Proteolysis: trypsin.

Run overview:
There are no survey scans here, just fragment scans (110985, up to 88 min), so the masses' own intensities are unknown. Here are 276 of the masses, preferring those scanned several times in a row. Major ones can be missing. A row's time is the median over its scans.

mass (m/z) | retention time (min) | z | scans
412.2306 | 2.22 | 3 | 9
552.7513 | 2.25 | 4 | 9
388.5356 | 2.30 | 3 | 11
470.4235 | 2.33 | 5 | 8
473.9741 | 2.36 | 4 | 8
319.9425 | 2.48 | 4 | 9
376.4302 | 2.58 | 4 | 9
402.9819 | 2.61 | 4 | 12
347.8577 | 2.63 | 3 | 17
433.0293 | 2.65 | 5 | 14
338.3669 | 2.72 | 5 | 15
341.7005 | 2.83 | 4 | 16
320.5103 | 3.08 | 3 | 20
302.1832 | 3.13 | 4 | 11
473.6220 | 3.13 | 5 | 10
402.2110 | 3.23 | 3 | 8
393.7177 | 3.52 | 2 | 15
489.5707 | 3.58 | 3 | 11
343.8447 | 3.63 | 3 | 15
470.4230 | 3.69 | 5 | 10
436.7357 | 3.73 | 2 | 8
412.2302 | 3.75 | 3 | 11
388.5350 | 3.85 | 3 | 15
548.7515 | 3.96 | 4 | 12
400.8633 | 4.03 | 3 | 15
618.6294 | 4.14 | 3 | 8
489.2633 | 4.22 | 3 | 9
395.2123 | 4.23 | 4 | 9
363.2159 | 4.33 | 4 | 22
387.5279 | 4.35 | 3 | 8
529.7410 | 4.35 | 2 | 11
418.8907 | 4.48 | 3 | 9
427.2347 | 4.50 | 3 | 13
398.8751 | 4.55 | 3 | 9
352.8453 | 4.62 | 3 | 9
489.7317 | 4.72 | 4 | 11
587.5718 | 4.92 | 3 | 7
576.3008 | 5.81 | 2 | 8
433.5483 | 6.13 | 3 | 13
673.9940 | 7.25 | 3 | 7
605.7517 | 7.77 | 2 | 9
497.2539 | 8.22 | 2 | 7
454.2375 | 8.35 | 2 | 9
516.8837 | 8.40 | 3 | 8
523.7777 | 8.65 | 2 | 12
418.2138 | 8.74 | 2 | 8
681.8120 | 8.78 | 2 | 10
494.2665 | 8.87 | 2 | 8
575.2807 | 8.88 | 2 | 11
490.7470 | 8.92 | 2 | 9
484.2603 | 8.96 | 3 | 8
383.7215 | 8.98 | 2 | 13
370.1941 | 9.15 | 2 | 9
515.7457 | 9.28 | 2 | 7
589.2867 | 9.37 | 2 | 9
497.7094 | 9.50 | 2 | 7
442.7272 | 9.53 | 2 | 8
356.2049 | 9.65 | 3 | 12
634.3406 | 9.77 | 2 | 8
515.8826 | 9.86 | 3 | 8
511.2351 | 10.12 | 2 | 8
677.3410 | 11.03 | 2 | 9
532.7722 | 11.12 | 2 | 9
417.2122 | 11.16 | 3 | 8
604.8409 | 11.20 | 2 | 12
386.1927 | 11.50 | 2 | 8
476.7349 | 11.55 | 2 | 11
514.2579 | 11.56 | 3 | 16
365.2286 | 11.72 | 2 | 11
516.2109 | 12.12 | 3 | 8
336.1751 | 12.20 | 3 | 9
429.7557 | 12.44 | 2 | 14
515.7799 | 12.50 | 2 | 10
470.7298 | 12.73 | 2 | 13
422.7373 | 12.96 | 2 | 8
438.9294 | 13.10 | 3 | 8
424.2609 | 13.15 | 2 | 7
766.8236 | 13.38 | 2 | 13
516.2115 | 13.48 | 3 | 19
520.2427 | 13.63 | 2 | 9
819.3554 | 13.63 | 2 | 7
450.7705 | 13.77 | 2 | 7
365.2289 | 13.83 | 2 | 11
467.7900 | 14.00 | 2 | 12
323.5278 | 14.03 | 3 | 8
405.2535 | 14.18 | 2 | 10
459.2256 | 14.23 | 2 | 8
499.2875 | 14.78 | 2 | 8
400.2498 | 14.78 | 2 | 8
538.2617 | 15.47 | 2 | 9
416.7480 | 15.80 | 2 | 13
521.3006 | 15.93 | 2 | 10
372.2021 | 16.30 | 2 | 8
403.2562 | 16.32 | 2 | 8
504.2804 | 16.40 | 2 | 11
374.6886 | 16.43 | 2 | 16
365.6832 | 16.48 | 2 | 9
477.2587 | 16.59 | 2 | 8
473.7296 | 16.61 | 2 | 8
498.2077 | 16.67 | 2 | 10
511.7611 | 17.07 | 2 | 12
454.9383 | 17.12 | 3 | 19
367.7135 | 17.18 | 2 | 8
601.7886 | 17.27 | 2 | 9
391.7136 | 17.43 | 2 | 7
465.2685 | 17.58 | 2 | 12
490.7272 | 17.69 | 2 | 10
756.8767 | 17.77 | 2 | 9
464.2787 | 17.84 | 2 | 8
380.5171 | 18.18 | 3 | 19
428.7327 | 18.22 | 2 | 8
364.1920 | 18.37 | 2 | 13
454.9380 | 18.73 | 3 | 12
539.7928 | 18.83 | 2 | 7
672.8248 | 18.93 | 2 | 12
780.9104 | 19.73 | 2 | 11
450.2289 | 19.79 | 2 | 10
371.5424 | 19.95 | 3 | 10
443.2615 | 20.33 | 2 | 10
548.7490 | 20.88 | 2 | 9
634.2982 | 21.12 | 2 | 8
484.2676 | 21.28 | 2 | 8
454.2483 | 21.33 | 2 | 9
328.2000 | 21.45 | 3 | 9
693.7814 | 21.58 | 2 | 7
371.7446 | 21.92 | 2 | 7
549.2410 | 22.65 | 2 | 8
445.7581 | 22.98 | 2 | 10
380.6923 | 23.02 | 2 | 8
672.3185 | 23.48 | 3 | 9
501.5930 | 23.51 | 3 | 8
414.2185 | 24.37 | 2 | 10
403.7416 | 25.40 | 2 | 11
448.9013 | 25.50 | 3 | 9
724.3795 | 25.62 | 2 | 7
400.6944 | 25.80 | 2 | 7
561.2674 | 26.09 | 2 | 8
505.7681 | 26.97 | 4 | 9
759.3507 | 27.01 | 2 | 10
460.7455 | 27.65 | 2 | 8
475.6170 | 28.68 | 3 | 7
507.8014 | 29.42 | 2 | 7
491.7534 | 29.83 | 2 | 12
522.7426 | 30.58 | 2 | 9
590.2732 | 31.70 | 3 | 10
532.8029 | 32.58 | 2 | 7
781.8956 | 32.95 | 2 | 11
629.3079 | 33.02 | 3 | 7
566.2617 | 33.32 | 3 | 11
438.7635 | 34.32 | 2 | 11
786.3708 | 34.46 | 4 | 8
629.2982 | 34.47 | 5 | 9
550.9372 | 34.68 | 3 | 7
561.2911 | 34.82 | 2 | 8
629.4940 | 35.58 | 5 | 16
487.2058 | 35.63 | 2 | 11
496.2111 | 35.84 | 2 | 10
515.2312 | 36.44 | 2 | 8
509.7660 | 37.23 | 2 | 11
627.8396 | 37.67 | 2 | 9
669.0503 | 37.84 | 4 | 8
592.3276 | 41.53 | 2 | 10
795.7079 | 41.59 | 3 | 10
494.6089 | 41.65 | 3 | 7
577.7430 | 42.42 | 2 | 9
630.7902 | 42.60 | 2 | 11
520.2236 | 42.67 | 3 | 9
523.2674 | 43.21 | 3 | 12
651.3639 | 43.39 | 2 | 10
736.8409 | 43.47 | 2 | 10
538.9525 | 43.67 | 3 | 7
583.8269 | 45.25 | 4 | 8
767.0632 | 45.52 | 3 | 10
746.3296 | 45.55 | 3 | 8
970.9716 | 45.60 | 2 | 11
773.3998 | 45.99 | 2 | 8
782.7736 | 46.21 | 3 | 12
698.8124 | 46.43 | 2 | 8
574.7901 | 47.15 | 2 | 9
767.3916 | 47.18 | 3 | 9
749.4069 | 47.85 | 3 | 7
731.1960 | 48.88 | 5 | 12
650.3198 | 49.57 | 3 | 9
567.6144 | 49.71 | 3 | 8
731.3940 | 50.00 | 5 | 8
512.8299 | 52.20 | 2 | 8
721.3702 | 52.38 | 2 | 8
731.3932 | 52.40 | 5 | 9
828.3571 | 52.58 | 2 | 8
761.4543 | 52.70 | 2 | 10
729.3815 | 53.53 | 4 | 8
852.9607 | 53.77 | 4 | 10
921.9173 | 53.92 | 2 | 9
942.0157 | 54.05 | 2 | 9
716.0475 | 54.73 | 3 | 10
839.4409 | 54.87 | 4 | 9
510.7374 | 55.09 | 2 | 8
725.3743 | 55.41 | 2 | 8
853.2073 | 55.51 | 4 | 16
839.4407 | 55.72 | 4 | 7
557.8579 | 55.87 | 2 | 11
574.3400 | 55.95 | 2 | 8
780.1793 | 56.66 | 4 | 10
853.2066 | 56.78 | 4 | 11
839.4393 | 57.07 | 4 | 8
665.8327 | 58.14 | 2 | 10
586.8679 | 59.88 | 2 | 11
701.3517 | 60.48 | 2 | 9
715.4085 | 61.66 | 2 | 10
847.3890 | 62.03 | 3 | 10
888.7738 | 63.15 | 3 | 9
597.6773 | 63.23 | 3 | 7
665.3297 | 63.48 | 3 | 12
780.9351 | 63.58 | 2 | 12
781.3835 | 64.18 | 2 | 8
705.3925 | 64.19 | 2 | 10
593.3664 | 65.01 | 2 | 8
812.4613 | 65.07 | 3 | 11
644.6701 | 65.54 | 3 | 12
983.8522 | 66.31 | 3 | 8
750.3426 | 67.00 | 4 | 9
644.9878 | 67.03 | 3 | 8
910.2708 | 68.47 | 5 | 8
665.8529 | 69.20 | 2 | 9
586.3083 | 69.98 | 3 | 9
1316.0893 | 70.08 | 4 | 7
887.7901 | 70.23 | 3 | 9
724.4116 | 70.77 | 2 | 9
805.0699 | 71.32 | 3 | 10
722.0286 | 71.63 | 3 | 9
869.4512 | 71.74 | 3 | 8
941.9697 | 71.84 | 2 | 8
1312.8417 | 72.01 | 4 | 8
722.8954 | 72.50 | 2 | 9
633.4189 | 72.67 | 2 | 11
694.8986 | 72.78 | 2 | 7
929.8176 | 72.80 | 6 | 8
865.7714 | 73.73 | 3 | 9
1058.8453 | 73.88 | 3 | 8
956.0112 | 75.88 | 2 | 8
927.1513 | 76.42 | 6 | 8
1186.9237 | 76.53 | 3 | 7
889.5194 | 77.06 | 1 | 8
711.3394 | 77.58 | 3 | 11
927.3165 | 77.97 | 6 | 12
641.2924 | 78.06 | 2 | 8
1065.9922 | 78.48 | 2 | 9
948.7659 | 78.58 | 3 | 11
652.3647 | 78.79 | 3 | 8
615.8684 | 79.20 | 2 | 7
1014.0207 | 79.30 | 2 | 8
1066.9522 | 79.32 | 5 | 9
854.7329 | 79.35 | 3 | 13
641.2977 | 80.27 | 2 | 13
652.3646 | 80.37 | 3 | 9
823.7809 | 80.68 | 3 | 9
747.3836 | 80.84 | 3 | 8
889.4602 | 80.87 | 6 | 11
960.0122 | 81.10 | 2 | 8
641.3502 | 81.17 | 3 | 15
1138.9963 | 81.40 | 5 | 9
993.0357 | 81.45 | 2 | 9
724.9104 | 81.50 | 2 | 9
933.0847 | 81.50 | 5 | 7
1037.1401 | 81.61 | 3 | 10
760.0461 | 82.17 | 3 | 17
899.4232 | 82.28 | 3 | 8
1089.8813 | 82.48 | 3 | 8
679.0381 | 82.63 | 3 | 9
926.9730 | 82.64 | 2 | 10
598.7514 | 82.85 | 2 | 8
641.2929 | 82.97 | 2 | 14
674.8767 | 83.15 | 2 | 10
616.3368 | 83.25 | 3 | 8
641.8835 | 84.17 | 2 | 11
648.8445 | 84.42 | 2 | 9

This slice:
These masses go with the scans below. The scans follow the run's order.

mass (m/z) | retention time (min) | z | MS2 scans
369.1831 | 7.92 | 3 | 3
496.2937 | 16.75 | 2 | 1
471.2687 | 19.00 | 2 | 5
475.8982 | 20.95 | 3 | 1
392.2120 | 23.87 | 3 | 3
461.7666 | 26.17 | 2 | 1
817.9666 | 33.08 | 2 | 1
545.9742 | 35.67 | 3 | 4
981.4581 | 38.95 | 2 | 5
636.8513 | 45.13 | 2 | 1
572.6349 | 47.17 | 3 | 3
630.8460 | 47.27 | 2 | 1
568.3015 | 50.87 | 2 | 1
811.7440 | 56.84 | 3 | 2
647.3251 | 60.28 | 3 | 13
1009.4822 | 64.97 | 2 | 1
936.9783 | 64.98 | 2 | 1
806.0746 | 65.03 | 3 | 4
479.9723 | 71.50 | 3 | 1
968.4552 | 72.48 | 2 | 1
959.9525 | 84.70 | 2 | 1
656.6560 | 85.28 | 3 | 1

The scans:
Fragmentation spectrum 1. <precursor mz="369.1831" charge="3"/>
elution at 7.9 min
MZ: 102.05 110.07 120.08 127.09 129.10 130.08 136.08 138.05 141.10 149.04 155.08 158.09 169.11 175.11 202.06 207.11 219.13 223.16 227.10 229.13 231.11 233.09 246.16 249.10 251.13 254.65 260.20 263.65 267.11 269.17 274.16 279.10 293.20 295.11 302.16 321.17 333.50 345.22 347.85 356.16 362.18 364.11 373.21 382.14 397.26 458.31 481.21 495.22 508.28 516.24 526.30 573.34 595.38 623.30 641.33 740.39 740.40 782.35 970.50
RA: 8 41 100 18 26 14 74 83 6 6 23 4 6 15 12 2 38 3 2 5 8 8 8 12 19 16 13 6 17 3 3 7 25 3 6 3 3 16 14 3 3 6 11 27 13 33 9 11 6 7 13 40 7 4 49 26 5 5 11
ID: AM[Oxidation]FVDEHLK
Conf.: 99%
Peaks accounted for:
102.05: immonium E
110.07: immonium H
120.08: immonium F
129.10: y1-H2O+
155.08: b2-CH4SO+
254.65: y4-H2O++
260.20: y2+
263.65: y4++
321.17: y5++
347.85: prec-CH4SO+++
382.14: internal DEH
397.26: y3+
481.21: internal VDEH
495.22: internal DEHL
516.24: b5-CH4SO+
526.30: y4+
641.33: y5+
740.39: y6+
782.35: b7-CH4SO+
970.50: y8-CH4SO+

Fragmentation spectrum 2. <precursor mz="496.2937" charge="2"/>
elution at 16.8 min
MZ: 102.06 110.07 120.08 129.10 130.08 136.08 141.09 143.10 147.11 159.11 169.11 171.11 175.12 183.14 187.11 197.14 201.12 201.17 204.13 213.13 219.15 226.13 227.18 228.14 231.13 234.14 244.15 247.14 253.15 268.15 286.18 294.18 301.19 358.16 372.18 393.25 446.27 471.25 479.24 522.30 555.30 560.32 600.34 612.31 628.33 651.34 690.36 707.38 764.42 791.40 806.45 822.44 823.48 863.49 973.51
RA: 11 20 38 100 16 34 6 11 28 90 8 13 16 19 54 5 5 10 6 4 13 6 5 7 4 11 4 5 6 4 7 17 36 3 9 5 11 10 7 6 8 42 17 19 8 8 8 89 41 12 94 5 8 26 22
ID: KVLEEVFK
Conf.: 99%
Peaks accounted for:
120.08: immonium F
129.10: y1-H2O+
147.11: y1+
294.18: y2+
393.25: y3+
522.30: y4+
651.34: y5+
764.42: y6+
863.49: y7+

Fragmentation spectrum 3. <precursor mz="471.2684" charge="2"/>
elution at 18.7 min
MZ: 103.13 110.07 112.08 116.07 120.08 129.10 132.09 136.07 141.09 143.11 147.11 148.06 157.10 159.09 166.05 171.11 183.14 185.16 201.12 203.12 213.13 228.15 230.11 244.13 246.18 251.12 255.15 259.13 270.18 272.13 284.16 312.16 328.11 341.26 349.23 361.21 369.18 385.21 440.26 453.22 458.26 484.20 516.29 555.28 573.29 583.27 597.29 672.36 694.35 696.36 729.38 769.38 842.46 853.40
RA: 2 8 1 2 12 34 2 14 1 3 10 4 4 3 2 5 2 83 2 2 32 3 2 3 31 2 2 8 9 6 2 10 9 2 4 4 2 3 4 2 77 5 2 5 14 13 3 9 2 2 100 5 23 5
ID: VLGVDPDVK
Conf.: 99%
Peaks accounted for:
129.10: y1-H2O+
147.11: y1+
157.10: internal GV
171.11: internal LG
185.16: a2+
246.18: y2+
270.18: b3+
312.16: internal VDP
328.11: internal DPD
361.21: y3+
369.18: internal GVDP
385.21: internal LGVD
440.26: y4-H2O+
458.26: y4+
555.28: y5-H2O+
573.29: y5+
696.36: b7+
729.38: y7+
842.46: y8+

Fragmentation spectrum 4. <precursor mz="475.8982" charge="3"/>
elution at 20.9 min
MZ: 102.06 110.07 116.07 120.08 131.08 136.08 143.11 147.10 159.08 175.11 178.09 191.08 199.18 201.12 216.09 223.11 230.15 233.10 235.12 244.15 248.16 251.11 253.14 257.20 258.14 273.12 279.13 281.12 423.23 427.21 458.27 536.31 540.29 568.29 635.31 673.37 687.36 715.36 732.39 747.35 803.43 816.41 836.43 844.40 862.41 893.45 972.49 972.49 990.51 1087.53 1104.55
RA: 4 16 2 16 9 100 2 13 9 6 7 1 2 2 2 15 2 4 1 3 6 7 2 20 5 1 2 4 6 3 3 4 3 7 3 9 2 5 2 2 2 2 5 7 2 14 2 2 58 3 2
ID: YSANPGYHLFEK
Conf.: 99%
Peaks accounted for:
102.06: immonium E
110.07: immonium H
120.08: immonium F
136.08: immonium Y
223.11: a2+
273.12: internal SAN
423.23: y3+
536.31: y4+
568.29: internal PGYHL
673.37: y5+
715.36: internal PGYHLF
836.43: y6+
893.45: y7+
972.49: y8-H2O+
990.51: y8+
1087.53: y9-NH3+
1104.55: y9+

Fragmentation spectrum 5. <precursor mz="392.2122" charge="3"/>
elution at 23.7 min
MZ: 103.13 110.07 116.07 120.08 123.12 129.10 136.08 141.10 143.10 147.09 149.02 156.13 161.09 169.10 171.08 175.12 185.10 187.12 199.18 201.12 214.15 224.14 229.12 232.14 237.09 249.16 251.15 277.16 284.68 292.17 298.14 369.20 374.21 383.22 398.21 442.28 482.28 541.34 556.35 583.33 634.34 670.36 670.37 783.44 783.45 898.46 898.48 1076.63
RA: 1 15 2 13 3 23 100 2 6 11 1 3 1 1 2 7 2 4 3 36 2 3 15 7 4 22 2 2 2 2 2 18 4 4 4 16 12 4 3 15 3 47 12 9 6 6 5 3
ID: YLDLSTLHGR
Conf.: 90%
Next best: YLDLSTIHGR (10%)
Leucine and isoleucine cannot be told apart here.
Fragments explained for the leading candidate:
110.07: immonium H
136.08: immonium Y
175.12: y1+
185.10: y3++
201.12: internal LS
229.12: internal LD
232.14: y2+
249.16: a2+
251.15: internal LH
277.16: b2+
292.17: y5++
369.20: y3+
482.28: y4+
583.33: y5+
670.36: y6+
783.45: y7+
898.48: y8+

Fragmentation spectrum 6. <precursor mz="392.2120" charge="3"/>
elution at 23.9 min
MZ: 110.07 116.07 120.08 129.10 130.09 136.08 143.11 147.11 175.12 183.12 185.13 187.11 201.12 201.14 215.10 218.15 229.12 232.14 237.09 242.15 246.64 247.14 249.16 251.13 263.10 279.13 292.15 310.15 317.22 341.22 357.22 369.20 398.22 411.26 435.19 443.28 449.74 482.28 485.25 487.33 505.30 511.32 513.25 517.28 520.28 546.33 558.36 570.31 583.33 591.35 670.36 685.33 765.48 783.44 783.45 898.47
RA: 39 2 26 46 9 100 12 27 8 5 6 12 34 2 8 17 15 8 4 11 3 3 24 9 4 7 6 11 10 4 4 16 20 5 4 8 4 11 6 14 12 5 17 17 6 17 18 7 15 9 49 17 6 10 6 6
Same precursor as scan 5 and at about the same time. Shared peaks include that scan's y1+, y2+, y3+, y4+, y5+, y6+, y7+ and y8+.
ID: YLDLSTLHGR
Conf.: 90%
Next best: YLDLSTIHGR (10%)
Leucine and isoleucine cannot be told apart here.
Fragments explained for the leading candidate:
110.07: immonium H
136.08: immonium Y
175.12: y1+
232.14: y2+
249.16: a2+
369.20: y3+
449.74: y8++
482.28: y4+
583.33: y5+
670.36: y6+
783.44: y7+
898.47: y8+

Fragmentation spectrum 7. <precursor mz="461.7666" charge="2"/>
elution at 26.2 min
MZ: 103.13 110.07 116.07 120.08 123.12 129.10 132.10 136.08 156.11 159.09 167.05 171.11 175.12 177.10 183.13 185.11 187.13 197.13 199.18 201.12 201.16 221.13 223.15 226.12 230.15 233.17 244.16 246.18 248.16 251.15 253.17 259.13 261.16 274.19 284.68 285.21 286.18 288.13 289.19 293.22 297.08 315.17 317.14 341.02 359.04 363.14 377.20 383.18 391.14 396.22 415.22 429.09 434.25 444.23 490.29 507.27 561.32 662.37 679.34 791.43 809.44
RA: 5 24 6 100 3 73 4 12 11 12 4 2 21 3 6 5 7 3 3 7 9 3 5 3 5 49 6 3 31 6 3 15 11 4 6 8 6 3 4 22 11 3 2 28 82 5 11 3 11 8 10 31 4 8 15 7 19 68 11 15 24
ID: LFTALETK
Conf.: 99%
Peaks accounted for:
120.08: immonium F
129.10: y1-H2O+
230.15: y2-H2O+
233.17: a2+
248.16: y2+
261.16: b2+
286.18: internal TAL
377.20: y3+
396.22: y7-H2O++
415.22: internal TALE
490.29: y4+
561.32: y5+
662.37: y6+
791.43: y7-H2O+
809.44: y7+

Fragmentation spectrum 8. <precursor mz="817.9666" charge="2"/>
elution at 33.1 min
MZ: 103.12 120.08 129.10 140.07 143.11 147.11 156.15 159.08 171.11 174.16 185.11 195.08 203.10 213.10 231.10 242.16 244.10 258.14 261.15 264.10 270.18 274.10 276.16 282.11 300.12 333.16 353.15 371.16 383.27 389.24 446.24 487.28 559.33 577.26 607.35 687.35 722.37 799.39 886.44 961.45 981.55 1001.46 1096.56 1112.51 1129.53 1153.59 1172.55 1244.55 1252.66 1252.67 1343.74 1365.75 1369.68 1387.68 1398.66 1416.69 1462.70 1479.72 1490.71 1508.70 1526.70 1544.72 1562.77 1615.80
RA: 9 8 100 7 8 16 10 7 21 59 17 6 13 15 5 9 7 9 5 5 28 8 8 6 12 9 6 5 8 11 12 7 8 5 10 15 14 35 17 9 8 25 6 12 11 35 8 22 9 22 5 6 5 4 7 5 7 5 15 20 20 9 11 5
ID: AVVIVGDSNGHVGLGIK
Conf.: 90%
Peaks accounted for:
129.10: y1-H2O+
147.11: y1+
171.11: b2+
270.18: b3+
383.27: b4+
981.55: y10+
1096.56: y11+
1153.59: y12+
1252.67: y13+
1365.75: y14+

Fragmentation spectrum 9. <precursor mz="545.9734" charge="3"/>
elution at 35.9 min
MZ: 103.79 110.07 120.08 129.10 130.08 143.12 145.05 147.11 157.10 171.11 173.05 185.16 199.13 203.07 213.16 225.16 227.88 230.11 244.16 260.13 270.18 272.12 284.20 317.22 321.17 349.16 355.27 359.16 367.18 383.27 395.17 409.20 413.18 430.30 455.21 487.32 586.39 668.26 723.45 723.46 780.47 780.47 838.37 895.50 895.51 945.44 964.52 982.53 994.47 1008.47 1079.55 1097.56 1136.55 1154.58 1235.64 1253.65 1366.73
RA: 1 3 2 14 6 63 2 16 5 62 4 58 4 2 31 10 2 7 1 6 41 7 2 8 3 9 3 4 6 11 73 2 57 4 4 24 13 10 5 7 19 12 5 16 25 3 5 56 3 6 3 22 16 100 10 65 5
Compared with scan 8, this peptide measures about 0.98 Da heavier. Shared peaks include scan 8's b2+, b3+, b4+ and y1+. Moved by the same mass: that scan's y10+ to 982.53, y11+ to 1097.56, y12+ to 1154.58, y13+ to 1253.65, y14+ to 1366.73.
ID: AVVIVGDSN[Deamidated]GHVGLGIK
Conf.: 99%
Peaks accounted for:
110.07: immonium H
129.10: y1-H2O+
143.12: a2+
147.11: y1+
157.10: internal VG
171.11: b2+
185.16: internal VI-CO
203.07: internal DS
213.16: internal VI
270.18: b3+
284.20: internal LGI
317.22: y3+
355.27: a4+
359.16: internal VGDS
383.27: b4+
430.30: y4+
487.32: y5+
586.39: y6+
723.45: y7+
780.47: y8+
895.50: y9+
964.52: y10-H2O+
982.53: y10+
1079.55: y11-H2O+
1097.56: y11+
1154.58: y12+
1235.64: y13-H2O+
1253.65: y13+
1366.73: y14+

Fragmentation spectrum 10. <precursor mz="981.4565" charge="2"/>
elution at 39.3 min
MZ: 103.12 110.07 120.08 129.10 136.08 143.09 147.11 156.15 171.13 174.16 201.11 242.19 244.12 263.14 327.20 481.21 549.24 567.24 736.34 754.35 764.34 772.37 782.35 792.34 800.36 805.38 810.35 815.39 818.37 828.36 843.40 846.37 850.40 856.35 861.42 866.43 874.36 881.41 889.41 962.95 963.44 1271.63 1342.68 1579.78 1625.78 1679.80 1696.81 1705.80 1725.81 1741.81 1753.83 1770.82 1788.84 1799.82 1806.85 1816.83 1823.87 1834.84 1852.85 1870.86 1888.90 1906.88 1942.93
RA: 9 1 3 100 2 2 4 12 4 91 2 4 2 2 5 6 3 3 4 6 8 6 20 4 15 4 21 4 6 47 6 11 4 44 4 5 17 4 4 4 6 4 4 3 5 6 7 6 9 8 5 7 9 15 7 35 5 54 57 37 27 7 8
ID: unidentified

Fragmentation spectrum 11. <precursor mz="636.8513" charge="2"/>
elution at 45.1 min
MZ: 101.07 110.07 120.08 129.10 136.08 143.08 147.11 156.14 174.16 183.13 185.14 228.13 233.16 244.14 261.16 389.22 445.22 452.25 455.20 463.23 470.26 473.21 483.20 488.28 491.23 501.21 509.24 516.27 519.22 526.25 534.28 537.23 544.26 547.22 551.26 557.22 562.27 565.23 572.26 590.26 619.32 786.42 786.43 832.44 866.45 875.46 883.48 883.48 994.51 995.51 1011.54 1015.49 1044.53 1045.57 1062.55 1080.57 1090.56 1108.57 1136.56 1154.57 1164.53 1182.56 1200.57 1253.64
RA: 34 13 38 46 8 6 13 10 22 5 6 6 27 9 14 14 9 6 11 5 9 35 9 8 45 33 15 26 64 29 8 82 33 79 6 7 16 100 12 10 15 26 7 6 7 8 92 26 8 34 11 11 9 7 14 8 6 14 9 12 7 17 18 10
ID: FLQPPSQWIR picked at isotope +1
Conf.: 60%
Peaks accounted for:
101.07: immonium Q
120.08: immonium F
233.16: a2+
261.16: b2+
389.22: b3+
786.43: y6+
866.45: y7-NH3+
883.48: y7+
994.51: y8-NH3+
1011.54: y8+

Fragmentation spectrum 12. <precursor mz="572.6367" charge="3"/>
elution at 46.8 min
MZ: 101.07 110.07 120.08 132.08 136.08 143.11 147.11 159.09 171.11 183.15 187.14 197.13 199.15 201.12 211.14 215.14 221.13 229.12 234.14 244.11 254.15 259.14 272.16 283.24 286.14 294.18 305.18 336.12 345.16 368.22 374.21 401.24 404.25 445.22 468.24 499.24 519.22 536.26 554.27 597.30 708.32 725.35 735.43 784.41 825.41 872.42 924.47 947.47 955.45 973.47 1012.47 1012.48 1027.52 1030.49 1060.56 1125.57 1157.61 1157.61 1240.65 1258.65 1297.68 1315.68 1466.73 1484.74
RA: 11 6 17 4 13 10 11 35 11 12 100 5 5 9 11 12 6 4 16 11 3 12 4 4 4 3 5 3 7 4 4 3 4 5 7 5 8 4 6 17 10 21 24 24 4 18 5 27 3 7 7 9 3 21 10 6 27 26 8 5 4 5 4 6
ID: TIWGTPLYWGHAVSK
Conf.: 99%
Peaks accounted for:
110.07: immonium H
136.08: immonium Y
147.11: y1+
159.09: immonium W
171.11: internal AV
187.14: a2+
197.13: b2-H2O+
211.14: internal PL
215.14: b2+
234.14: y2+
345.16: internal WGT
374.21: internal PLY
404.25: y4+
784.41: y7+
947.47: y8+
1060.56: y9+
1157.61: y10+
1240.65: y11-H2O+
1258.65: y11+
1297.68: y12-H2O+
1315.68: y12+
1484.74: y13-NH3+

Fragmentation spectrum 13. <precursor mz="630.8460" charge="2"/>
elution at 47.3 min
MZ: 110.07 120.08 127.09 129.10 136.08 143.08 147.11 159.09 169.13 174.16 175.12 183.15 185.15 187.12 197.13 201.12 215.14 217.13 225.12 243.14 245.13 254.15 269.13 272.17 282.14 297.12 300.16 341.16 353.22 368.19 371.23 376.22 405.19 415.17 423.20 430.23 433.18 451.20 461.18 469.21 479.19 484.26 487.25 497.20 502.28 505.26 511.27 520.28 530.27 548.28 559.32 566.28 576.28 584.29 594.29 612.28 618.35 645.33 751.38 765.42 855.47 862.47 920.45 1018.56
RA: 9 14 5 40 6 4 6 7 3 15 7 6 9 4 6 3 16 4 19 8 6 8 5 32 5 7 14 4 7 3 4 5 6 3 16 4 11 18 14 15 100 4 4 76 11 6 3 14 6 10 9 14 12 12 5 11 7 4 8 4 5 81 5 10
ID: ELGVPFIEASAK
Conf.: 99%
Peaks accounted for:
120.08: immonium F
129.10: y1-H2O+
147.11: y1+
201.12: y2-NH3+
215.14: a2+
225.12: b2-H2O+
243.14: b2+
254.15: internal GVP
282.14: b3-H2O+
300.16: b3+
376.22: y4+
487.25: y5-H2O+
505.26: y5+
618.35: y6+
765.42: y7+
862.47: y8+
1018.56: y10+

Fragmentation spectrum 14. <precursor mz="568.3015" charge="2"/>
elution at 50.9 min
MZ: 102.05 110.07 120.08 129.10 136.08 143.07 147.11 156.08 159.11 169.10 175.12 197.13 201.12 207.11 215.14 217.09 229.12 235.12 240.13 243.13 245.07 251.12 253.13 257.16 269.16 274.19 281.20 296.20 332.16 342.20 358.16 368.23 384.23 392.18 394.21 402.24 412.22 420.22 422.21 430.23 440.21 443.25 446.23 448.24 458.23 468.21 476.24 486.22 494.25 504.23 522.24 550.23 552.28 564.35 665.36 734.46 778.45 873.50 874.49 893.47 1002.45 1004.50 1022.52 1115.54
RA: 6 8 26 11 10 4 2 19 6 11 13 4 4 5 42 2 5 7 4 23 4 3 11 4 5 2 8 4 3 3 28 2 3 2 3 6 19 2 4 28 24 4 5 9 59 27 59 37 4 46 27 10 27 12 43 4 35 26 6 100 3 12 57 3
ID: IEDLLDYVR
Conf.: 99%
Peaks accounted for:
102.05: immonium E
136.08: immonium Y
175.12: y1+
215.14: a2+
243.13: b2+
257.16: y2-NH3+
274.19: y2+
342.20: internal DLL
358.16: b3+
392.18: internal LDY
420.22: y3-NH3+
552.28: y4+
665.36: y5+
778.45: y6+
893.47: y7+
1004.50: y8-H2O+
1022.52: y8+

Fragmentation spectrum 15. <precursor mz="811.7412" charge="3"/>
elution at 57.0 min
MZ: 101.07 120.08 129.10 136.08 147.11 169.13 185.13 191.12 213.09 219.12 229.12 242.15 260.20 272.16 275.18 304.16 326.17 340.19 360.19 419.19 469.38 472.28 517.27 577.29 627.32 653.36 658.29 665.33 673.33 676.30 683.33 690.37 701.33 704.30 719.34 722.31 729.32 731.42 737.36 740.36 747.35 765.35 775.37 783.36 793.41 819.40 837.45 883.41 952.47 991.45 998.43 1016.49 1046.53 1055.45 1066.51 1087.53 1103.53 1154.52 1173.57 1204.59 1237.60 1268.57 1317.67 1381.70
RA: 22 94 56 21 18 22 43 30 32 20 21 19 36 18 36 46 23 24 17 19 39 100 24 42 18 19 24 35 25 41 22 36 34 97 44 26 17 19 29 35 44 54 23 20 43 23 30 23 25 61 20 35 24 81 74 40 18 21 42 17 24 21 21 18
ID: ALSQPSNLLQLNVGN[Deamidated]AM[Oxidation]FVDER
Conf.: 90%
Peaks accounted for:
101.07: immonium Q
120.08: immonium F
185.13: b2+
272.16: b3+
304.16: y2+
419.19: y3+
665.33: y5+
793.41: b8-H2O+
819.40: y7-CH4SO+
883.41: y7+
991.45: y9-CH4SO+
998.43: y8+
1055.45: y9+
1154.52: y10+
1268.57: y11+

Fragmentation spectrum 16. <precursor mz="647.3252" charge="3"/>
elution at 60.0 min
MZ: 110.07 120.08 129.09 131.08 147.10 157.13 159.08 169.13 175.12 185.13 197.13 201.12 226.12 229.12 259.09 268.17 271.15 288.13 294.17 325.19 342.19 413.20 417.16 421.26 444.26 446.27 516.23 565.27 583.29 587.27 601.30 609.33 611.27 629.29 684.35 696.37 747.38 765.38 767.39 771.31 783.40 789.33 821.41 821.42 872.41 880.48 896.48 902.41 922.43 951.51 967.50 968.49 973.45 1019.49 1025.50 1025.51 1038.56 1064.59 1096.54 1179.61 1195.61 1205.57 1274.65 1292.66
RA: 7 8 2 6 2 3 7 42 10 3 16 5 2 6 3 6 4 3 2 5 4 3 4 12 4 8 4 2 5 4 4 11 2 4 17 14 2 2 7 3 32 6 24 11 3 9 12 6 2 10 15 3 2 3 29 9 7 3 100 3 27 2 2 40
ID: SAEEVASDIAALSSYGTIR
Conf.: 99%
Peaks accounted for:
131.08: a2+
159.08: b2+
175.12: y1+
417.16: b4+
446.27: y4+
516.23: b5+
587.27: b6+
609.33: y5+
696.37: y6+
765.38: y7-H2O+
771.31: b8-H2O+
783.40: y7+
789.33: b8+
896.48: y8+
902.41: b9+
973.45: b10+
1038.56: y10+
Further peaks fit a co-eluting peptide: IDIAIDSTGIFK [z=2] - b2+ 229.12, y7+ 767.39, y8+ 880.48, y9+ 951.51, y10+ 1064.59

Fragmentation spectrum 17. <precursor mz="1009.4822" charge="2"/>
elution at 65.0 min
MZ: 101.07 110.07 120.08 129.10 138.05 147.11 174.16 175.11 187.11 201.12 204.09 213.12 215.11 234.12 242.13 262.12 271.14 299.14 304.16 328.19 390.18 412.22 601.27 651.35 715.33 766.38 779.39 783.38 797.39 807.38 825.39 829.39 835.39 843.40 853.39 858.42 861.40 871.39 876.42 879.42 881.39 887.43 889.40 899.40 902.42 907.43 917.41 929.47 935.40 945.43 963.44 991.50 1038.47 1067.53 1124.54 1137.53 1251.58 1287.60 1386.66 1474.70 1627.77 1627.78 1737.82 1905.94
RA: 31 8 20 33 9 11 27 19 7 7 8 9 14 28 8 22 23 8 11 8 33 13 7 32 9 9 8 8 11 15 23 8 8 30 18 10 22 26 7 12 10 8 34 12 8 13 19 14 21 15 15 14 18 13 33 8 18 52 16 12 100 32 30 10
ID: NFQPGSVYNPFDFSLER picked at isotope +1
Conf.: 99%
Peaks accounted for:
101.07: immonium Q
120.08: immonium F
234.12: a2+
262.12: b2+
304.16: y2+
390.18: b3+
651.35: y5+
766.38: y6+
1124.54: y9+
1251.58: b11+
1287.60: y10+
1386.66: y11+
1627.77: y14+
1737.82: y15-H2O+

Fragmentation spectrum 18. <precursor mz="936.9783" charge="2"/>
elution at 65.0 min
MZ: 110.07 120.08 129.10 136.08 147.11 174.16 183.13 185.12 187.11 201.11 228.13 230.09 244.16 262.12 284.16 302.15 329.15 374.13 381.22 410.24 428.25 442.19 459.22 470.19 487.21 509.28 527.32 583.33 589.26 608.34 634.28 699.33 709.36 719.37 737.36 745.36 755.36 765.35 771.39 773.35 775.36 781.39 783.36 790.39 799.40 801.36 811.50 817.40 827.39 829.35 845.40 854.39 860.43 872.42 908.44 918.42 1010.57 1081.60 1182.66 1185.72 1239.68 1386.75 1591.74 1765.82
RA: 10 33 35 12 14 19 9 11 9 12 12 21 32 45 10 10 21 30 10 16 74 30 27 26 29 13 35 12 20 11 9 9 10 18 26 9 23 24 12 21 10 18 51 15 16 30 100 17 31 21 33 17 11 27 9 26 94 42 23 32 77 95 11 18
ID: GSDNIFGTAPWSIVPSPK
Conf.: 99%
Peaks accounted for:
120.08: immonium F
129.10: y1-H2O+
147.11: y1+
284.16: internal VPS
374.13: b4+
381.22: internal VPSP
410.24: y4-H2O+
428.25: y4+
459.22: a5+
470.19: b5-NH3+
487.21: b5+
527.32: y5+
583.33: internal PWSIV
634.28: b6+
1010.57: y9+
1081.60: y10+
1182.66: y11+
1239.68: y12+
1386.75: y13+

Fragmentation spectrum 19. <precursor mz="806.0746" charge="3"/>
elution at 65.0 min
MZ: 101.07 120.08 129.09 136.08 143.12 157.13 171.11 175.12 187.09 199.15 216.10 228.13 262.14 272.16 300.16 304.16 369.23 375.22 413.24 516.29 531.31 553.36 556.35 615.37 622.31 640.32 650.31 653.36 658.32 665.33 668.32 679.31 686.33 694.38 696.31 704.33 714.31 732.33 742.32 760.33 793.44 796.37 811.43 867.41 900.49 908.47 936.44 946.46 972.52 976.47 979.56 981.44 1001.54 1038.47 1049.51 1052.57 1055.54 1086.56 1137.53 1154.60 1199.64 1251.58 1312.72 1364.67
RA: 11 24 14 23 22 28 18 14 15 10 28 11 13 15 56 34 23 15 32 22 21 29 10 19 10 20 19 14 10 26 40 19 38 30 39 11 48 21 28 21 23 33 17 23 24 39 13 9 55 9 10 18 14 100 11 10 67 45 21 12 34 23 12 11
Compared with scan 15, this peptide measures about 17.00 Da lighter. Recurring here: scan 15's b3+, y2+ and y5+. Moved by the same mass: scan 15's y8+ to 981.44, y9+ to 1038.47, y10+ to 1137.53, y11+ to 1251.58.
ID: ALSQPSNLLQLNVGNAMFVDER
Conf.: 90%
Peaks accounted for:
101.07: immonium Q
120.08: immonium F
175.12: y1+
272.16: b3+
304.16: y2+
653.36: internal PSNLLQ
665.33: y5+
796.37: y6+
811.43: b8+
867.41: y7+
981.44: y8+
1038.47: y9+
1052.57: b10+
1137.53: y10+
1251.58: y11+
1364.67: y12+

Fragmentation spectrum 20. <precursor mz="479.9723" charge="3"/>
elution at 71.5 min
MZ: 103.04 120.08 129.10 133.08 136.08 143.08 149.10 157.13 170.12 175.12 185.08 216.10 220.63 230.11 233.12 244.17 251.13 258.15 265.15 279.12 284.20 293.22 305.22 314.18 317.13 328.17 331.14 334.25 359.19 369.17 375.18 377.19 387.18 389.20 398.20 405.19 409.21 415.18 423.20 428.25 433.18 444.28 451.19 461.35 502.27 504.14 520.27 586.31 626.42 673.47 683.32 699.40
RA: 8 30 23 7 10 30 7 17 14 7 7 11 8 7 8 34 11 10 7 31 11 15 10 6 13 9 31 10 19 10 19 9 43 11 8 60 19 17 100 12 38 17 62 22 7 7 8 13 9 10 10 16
ID: KIDAASLLAVLVPK
Conf.: 60%
Peaks accounted for:
129.10: y1-H2O+
244.17: y2+
428.25: b4+
586.31: b6+
626.42: y6+
699.40: b7+

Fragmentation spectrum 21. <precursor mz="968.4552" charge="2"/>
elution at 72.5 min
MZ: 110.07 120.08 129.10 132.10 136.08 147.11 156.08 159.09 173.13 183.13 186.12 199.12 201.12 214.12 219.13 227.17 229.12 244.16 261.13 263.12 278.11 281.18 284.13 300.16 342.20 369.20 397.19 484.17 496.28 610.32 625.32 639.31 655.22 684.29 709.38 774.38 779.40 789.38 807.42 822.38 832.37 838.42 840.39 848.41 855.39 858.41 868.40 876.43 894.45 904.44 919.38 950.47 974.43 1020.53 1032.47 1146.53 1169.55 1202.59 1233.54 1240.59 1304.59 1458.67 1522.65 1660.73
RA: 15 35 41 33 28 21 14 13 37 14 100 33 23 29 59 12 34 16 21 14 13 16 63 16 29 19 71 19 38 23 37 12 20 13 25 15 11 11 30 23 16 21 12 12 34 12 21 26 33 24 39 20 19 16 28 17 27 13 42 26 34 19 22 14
ID: LDLASMASNISEM[Oxidation]DFFK picked at isotope +1
Conf.: 90%
Peaks accounted for:
120.08: immonium F
129.10: y1-H2O+
147.11: y1+
201.12: a2+
229.12: b2+
300.16: internal DLA
342.20: b3+
639.31: y5-CH4SO+
789.38: b8+
832.37: y6+
855.39: y7-CH4SO+
919.38: y7+
1032.47: y8+
1146.53: y9+
1233.54: y10+
1240.59: y11-CH4SO+
1304.59: y11+
1522.65: y13+

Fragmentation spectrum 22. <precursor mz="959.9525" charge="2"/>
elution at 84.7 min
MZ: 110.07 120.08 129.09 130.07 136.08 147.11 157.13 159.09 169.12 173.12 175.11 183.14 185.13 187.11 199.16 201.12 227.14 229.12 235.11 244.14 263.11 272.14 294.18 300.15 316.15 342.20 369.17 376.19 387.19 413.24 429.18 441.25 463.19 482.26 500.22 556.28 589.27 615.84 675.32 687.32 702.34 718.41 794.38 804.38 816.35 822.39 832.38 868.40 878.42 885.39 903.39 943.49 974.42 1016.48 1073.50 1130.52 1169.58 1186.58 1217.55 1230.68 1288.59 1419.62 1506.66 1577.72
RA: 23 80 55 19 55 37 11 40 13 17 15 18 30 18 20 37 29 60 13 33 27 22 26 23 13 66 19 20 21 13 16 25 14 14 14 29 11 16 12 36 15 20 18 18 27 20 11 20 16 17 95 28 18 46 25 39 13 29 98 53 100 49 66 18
ID: LDLASMASNISEMDFFK
Conf.: 99%
Peaks accounted for:
120.08: immonium F
201.12: a2+
229.12: b2+
294.18: y2+
342.20: b3+
413.24: b4+
441.25: y3+
482.26: b5-H2O+
556.28: y4+
687.32: y5+
702.34: b7+
816.35: y6+
885.39: y7-H2O+
903.39: y7+
1016.48: y8+
1130.52: y9+
1217.55: y10+
1288.59: y11+
1419.62: y12+
1506.66: y13+
1577.72: y14+

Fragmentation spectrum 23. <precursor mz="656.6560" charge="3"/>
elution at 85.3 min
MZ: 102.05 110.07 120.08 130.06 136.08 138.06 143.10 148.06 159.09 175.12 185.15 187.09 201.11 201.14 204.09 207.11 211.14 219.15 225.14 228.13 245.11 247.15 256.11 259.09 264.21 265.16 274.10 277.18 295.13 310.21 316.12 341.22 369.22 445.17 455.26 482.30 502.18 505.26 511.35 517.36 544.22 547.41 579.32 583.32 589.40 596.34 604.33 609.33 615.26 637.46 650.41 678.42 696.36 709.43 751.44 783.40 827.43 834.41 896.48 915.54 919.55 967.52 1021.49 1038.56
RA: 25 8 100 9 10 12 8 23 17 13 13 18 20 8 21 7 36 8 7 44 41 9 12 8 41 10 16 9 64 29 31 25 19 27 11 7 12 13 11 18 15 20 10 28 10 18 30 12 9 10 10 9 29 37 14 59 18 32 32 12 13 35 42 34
Compared with scan 16, the neutral mass is about 27.99 Da heavier. Recurring here: scan 16's y1+, y5+, y6+, y7+, y8+ and y10+. Moved by the same mass: scan 16's b5+ to 544.22, b6+ to 615.26.
ID: [Formyl]-SAEEVASDIAALSSYGTIR
Conf.: 80%
Next best: S[Formyl]AEEVASDIAALSSYGTIR (10%)
Same sequence; the site is what is uncertain.
Fragments explained for the leading candidate:
102.05: immonium E
136.08: immonium Y
175.12: y1+
316.12: b3+
544.22: b5+
609.33: y5+
615.26: b6+
696.36: y6+
783.40: y7+
896.48: y8+
967.52: y9+
1038.56: y10+

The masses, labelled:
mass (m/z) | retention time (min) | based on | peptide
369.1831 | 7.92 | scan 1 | AM[Oxidation]FVDEHLK
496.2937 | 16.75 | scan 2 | KVLEEVFK
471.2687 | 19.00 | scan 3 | VLGVDPDVK
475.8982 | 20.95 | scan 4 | YSANPGYHLFEK
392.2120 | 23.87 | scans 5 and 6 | YLDLSTLHGR
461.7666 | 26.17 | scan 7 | LFTALETK
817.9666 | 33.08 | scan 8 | AVVIVGDSNGHVGLGIK
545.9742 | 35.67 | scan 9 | AVVIVGDSN[Deamidated]GHVGLGIK
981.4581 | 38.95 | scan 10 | unknown
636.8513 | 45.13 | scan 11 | FLQPPSQWIR picked at isotope +1 (uncertain)
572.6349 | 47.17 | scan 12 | TIWGTPLYWGHAVSK
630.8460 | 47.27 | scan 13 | ELGVPFIEASAK
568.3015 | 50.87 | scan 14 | IEDLLDYVR
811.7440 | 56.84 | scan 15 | ALSQPSNLLQLNVGN[Deamidated]AM[Oxidation]FVDER
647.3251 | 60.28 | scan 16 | SAEEVASDIAALSSYGTIR
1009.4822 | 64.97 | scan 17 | NFQPGSVYNPFDFSLER picked at isotope +1
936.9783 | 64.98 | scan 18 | GSDNIFGTAPWSIVPSPK
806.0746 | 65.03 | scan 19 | ALSQPSNLLQLNVGNAMFVDER
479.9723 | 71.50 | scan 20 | KIDAASLLAVLVPK (uncertain)
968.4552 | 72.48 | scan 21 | LDLASMASNISEM[Oxidation]DFFK picked at isotope +1
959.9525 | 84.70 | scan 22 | LDLASMASNISEMDFFK
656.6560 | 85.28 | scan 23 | [Formyl]-SAEEVASDIAALSSYGTIR (site uncertain)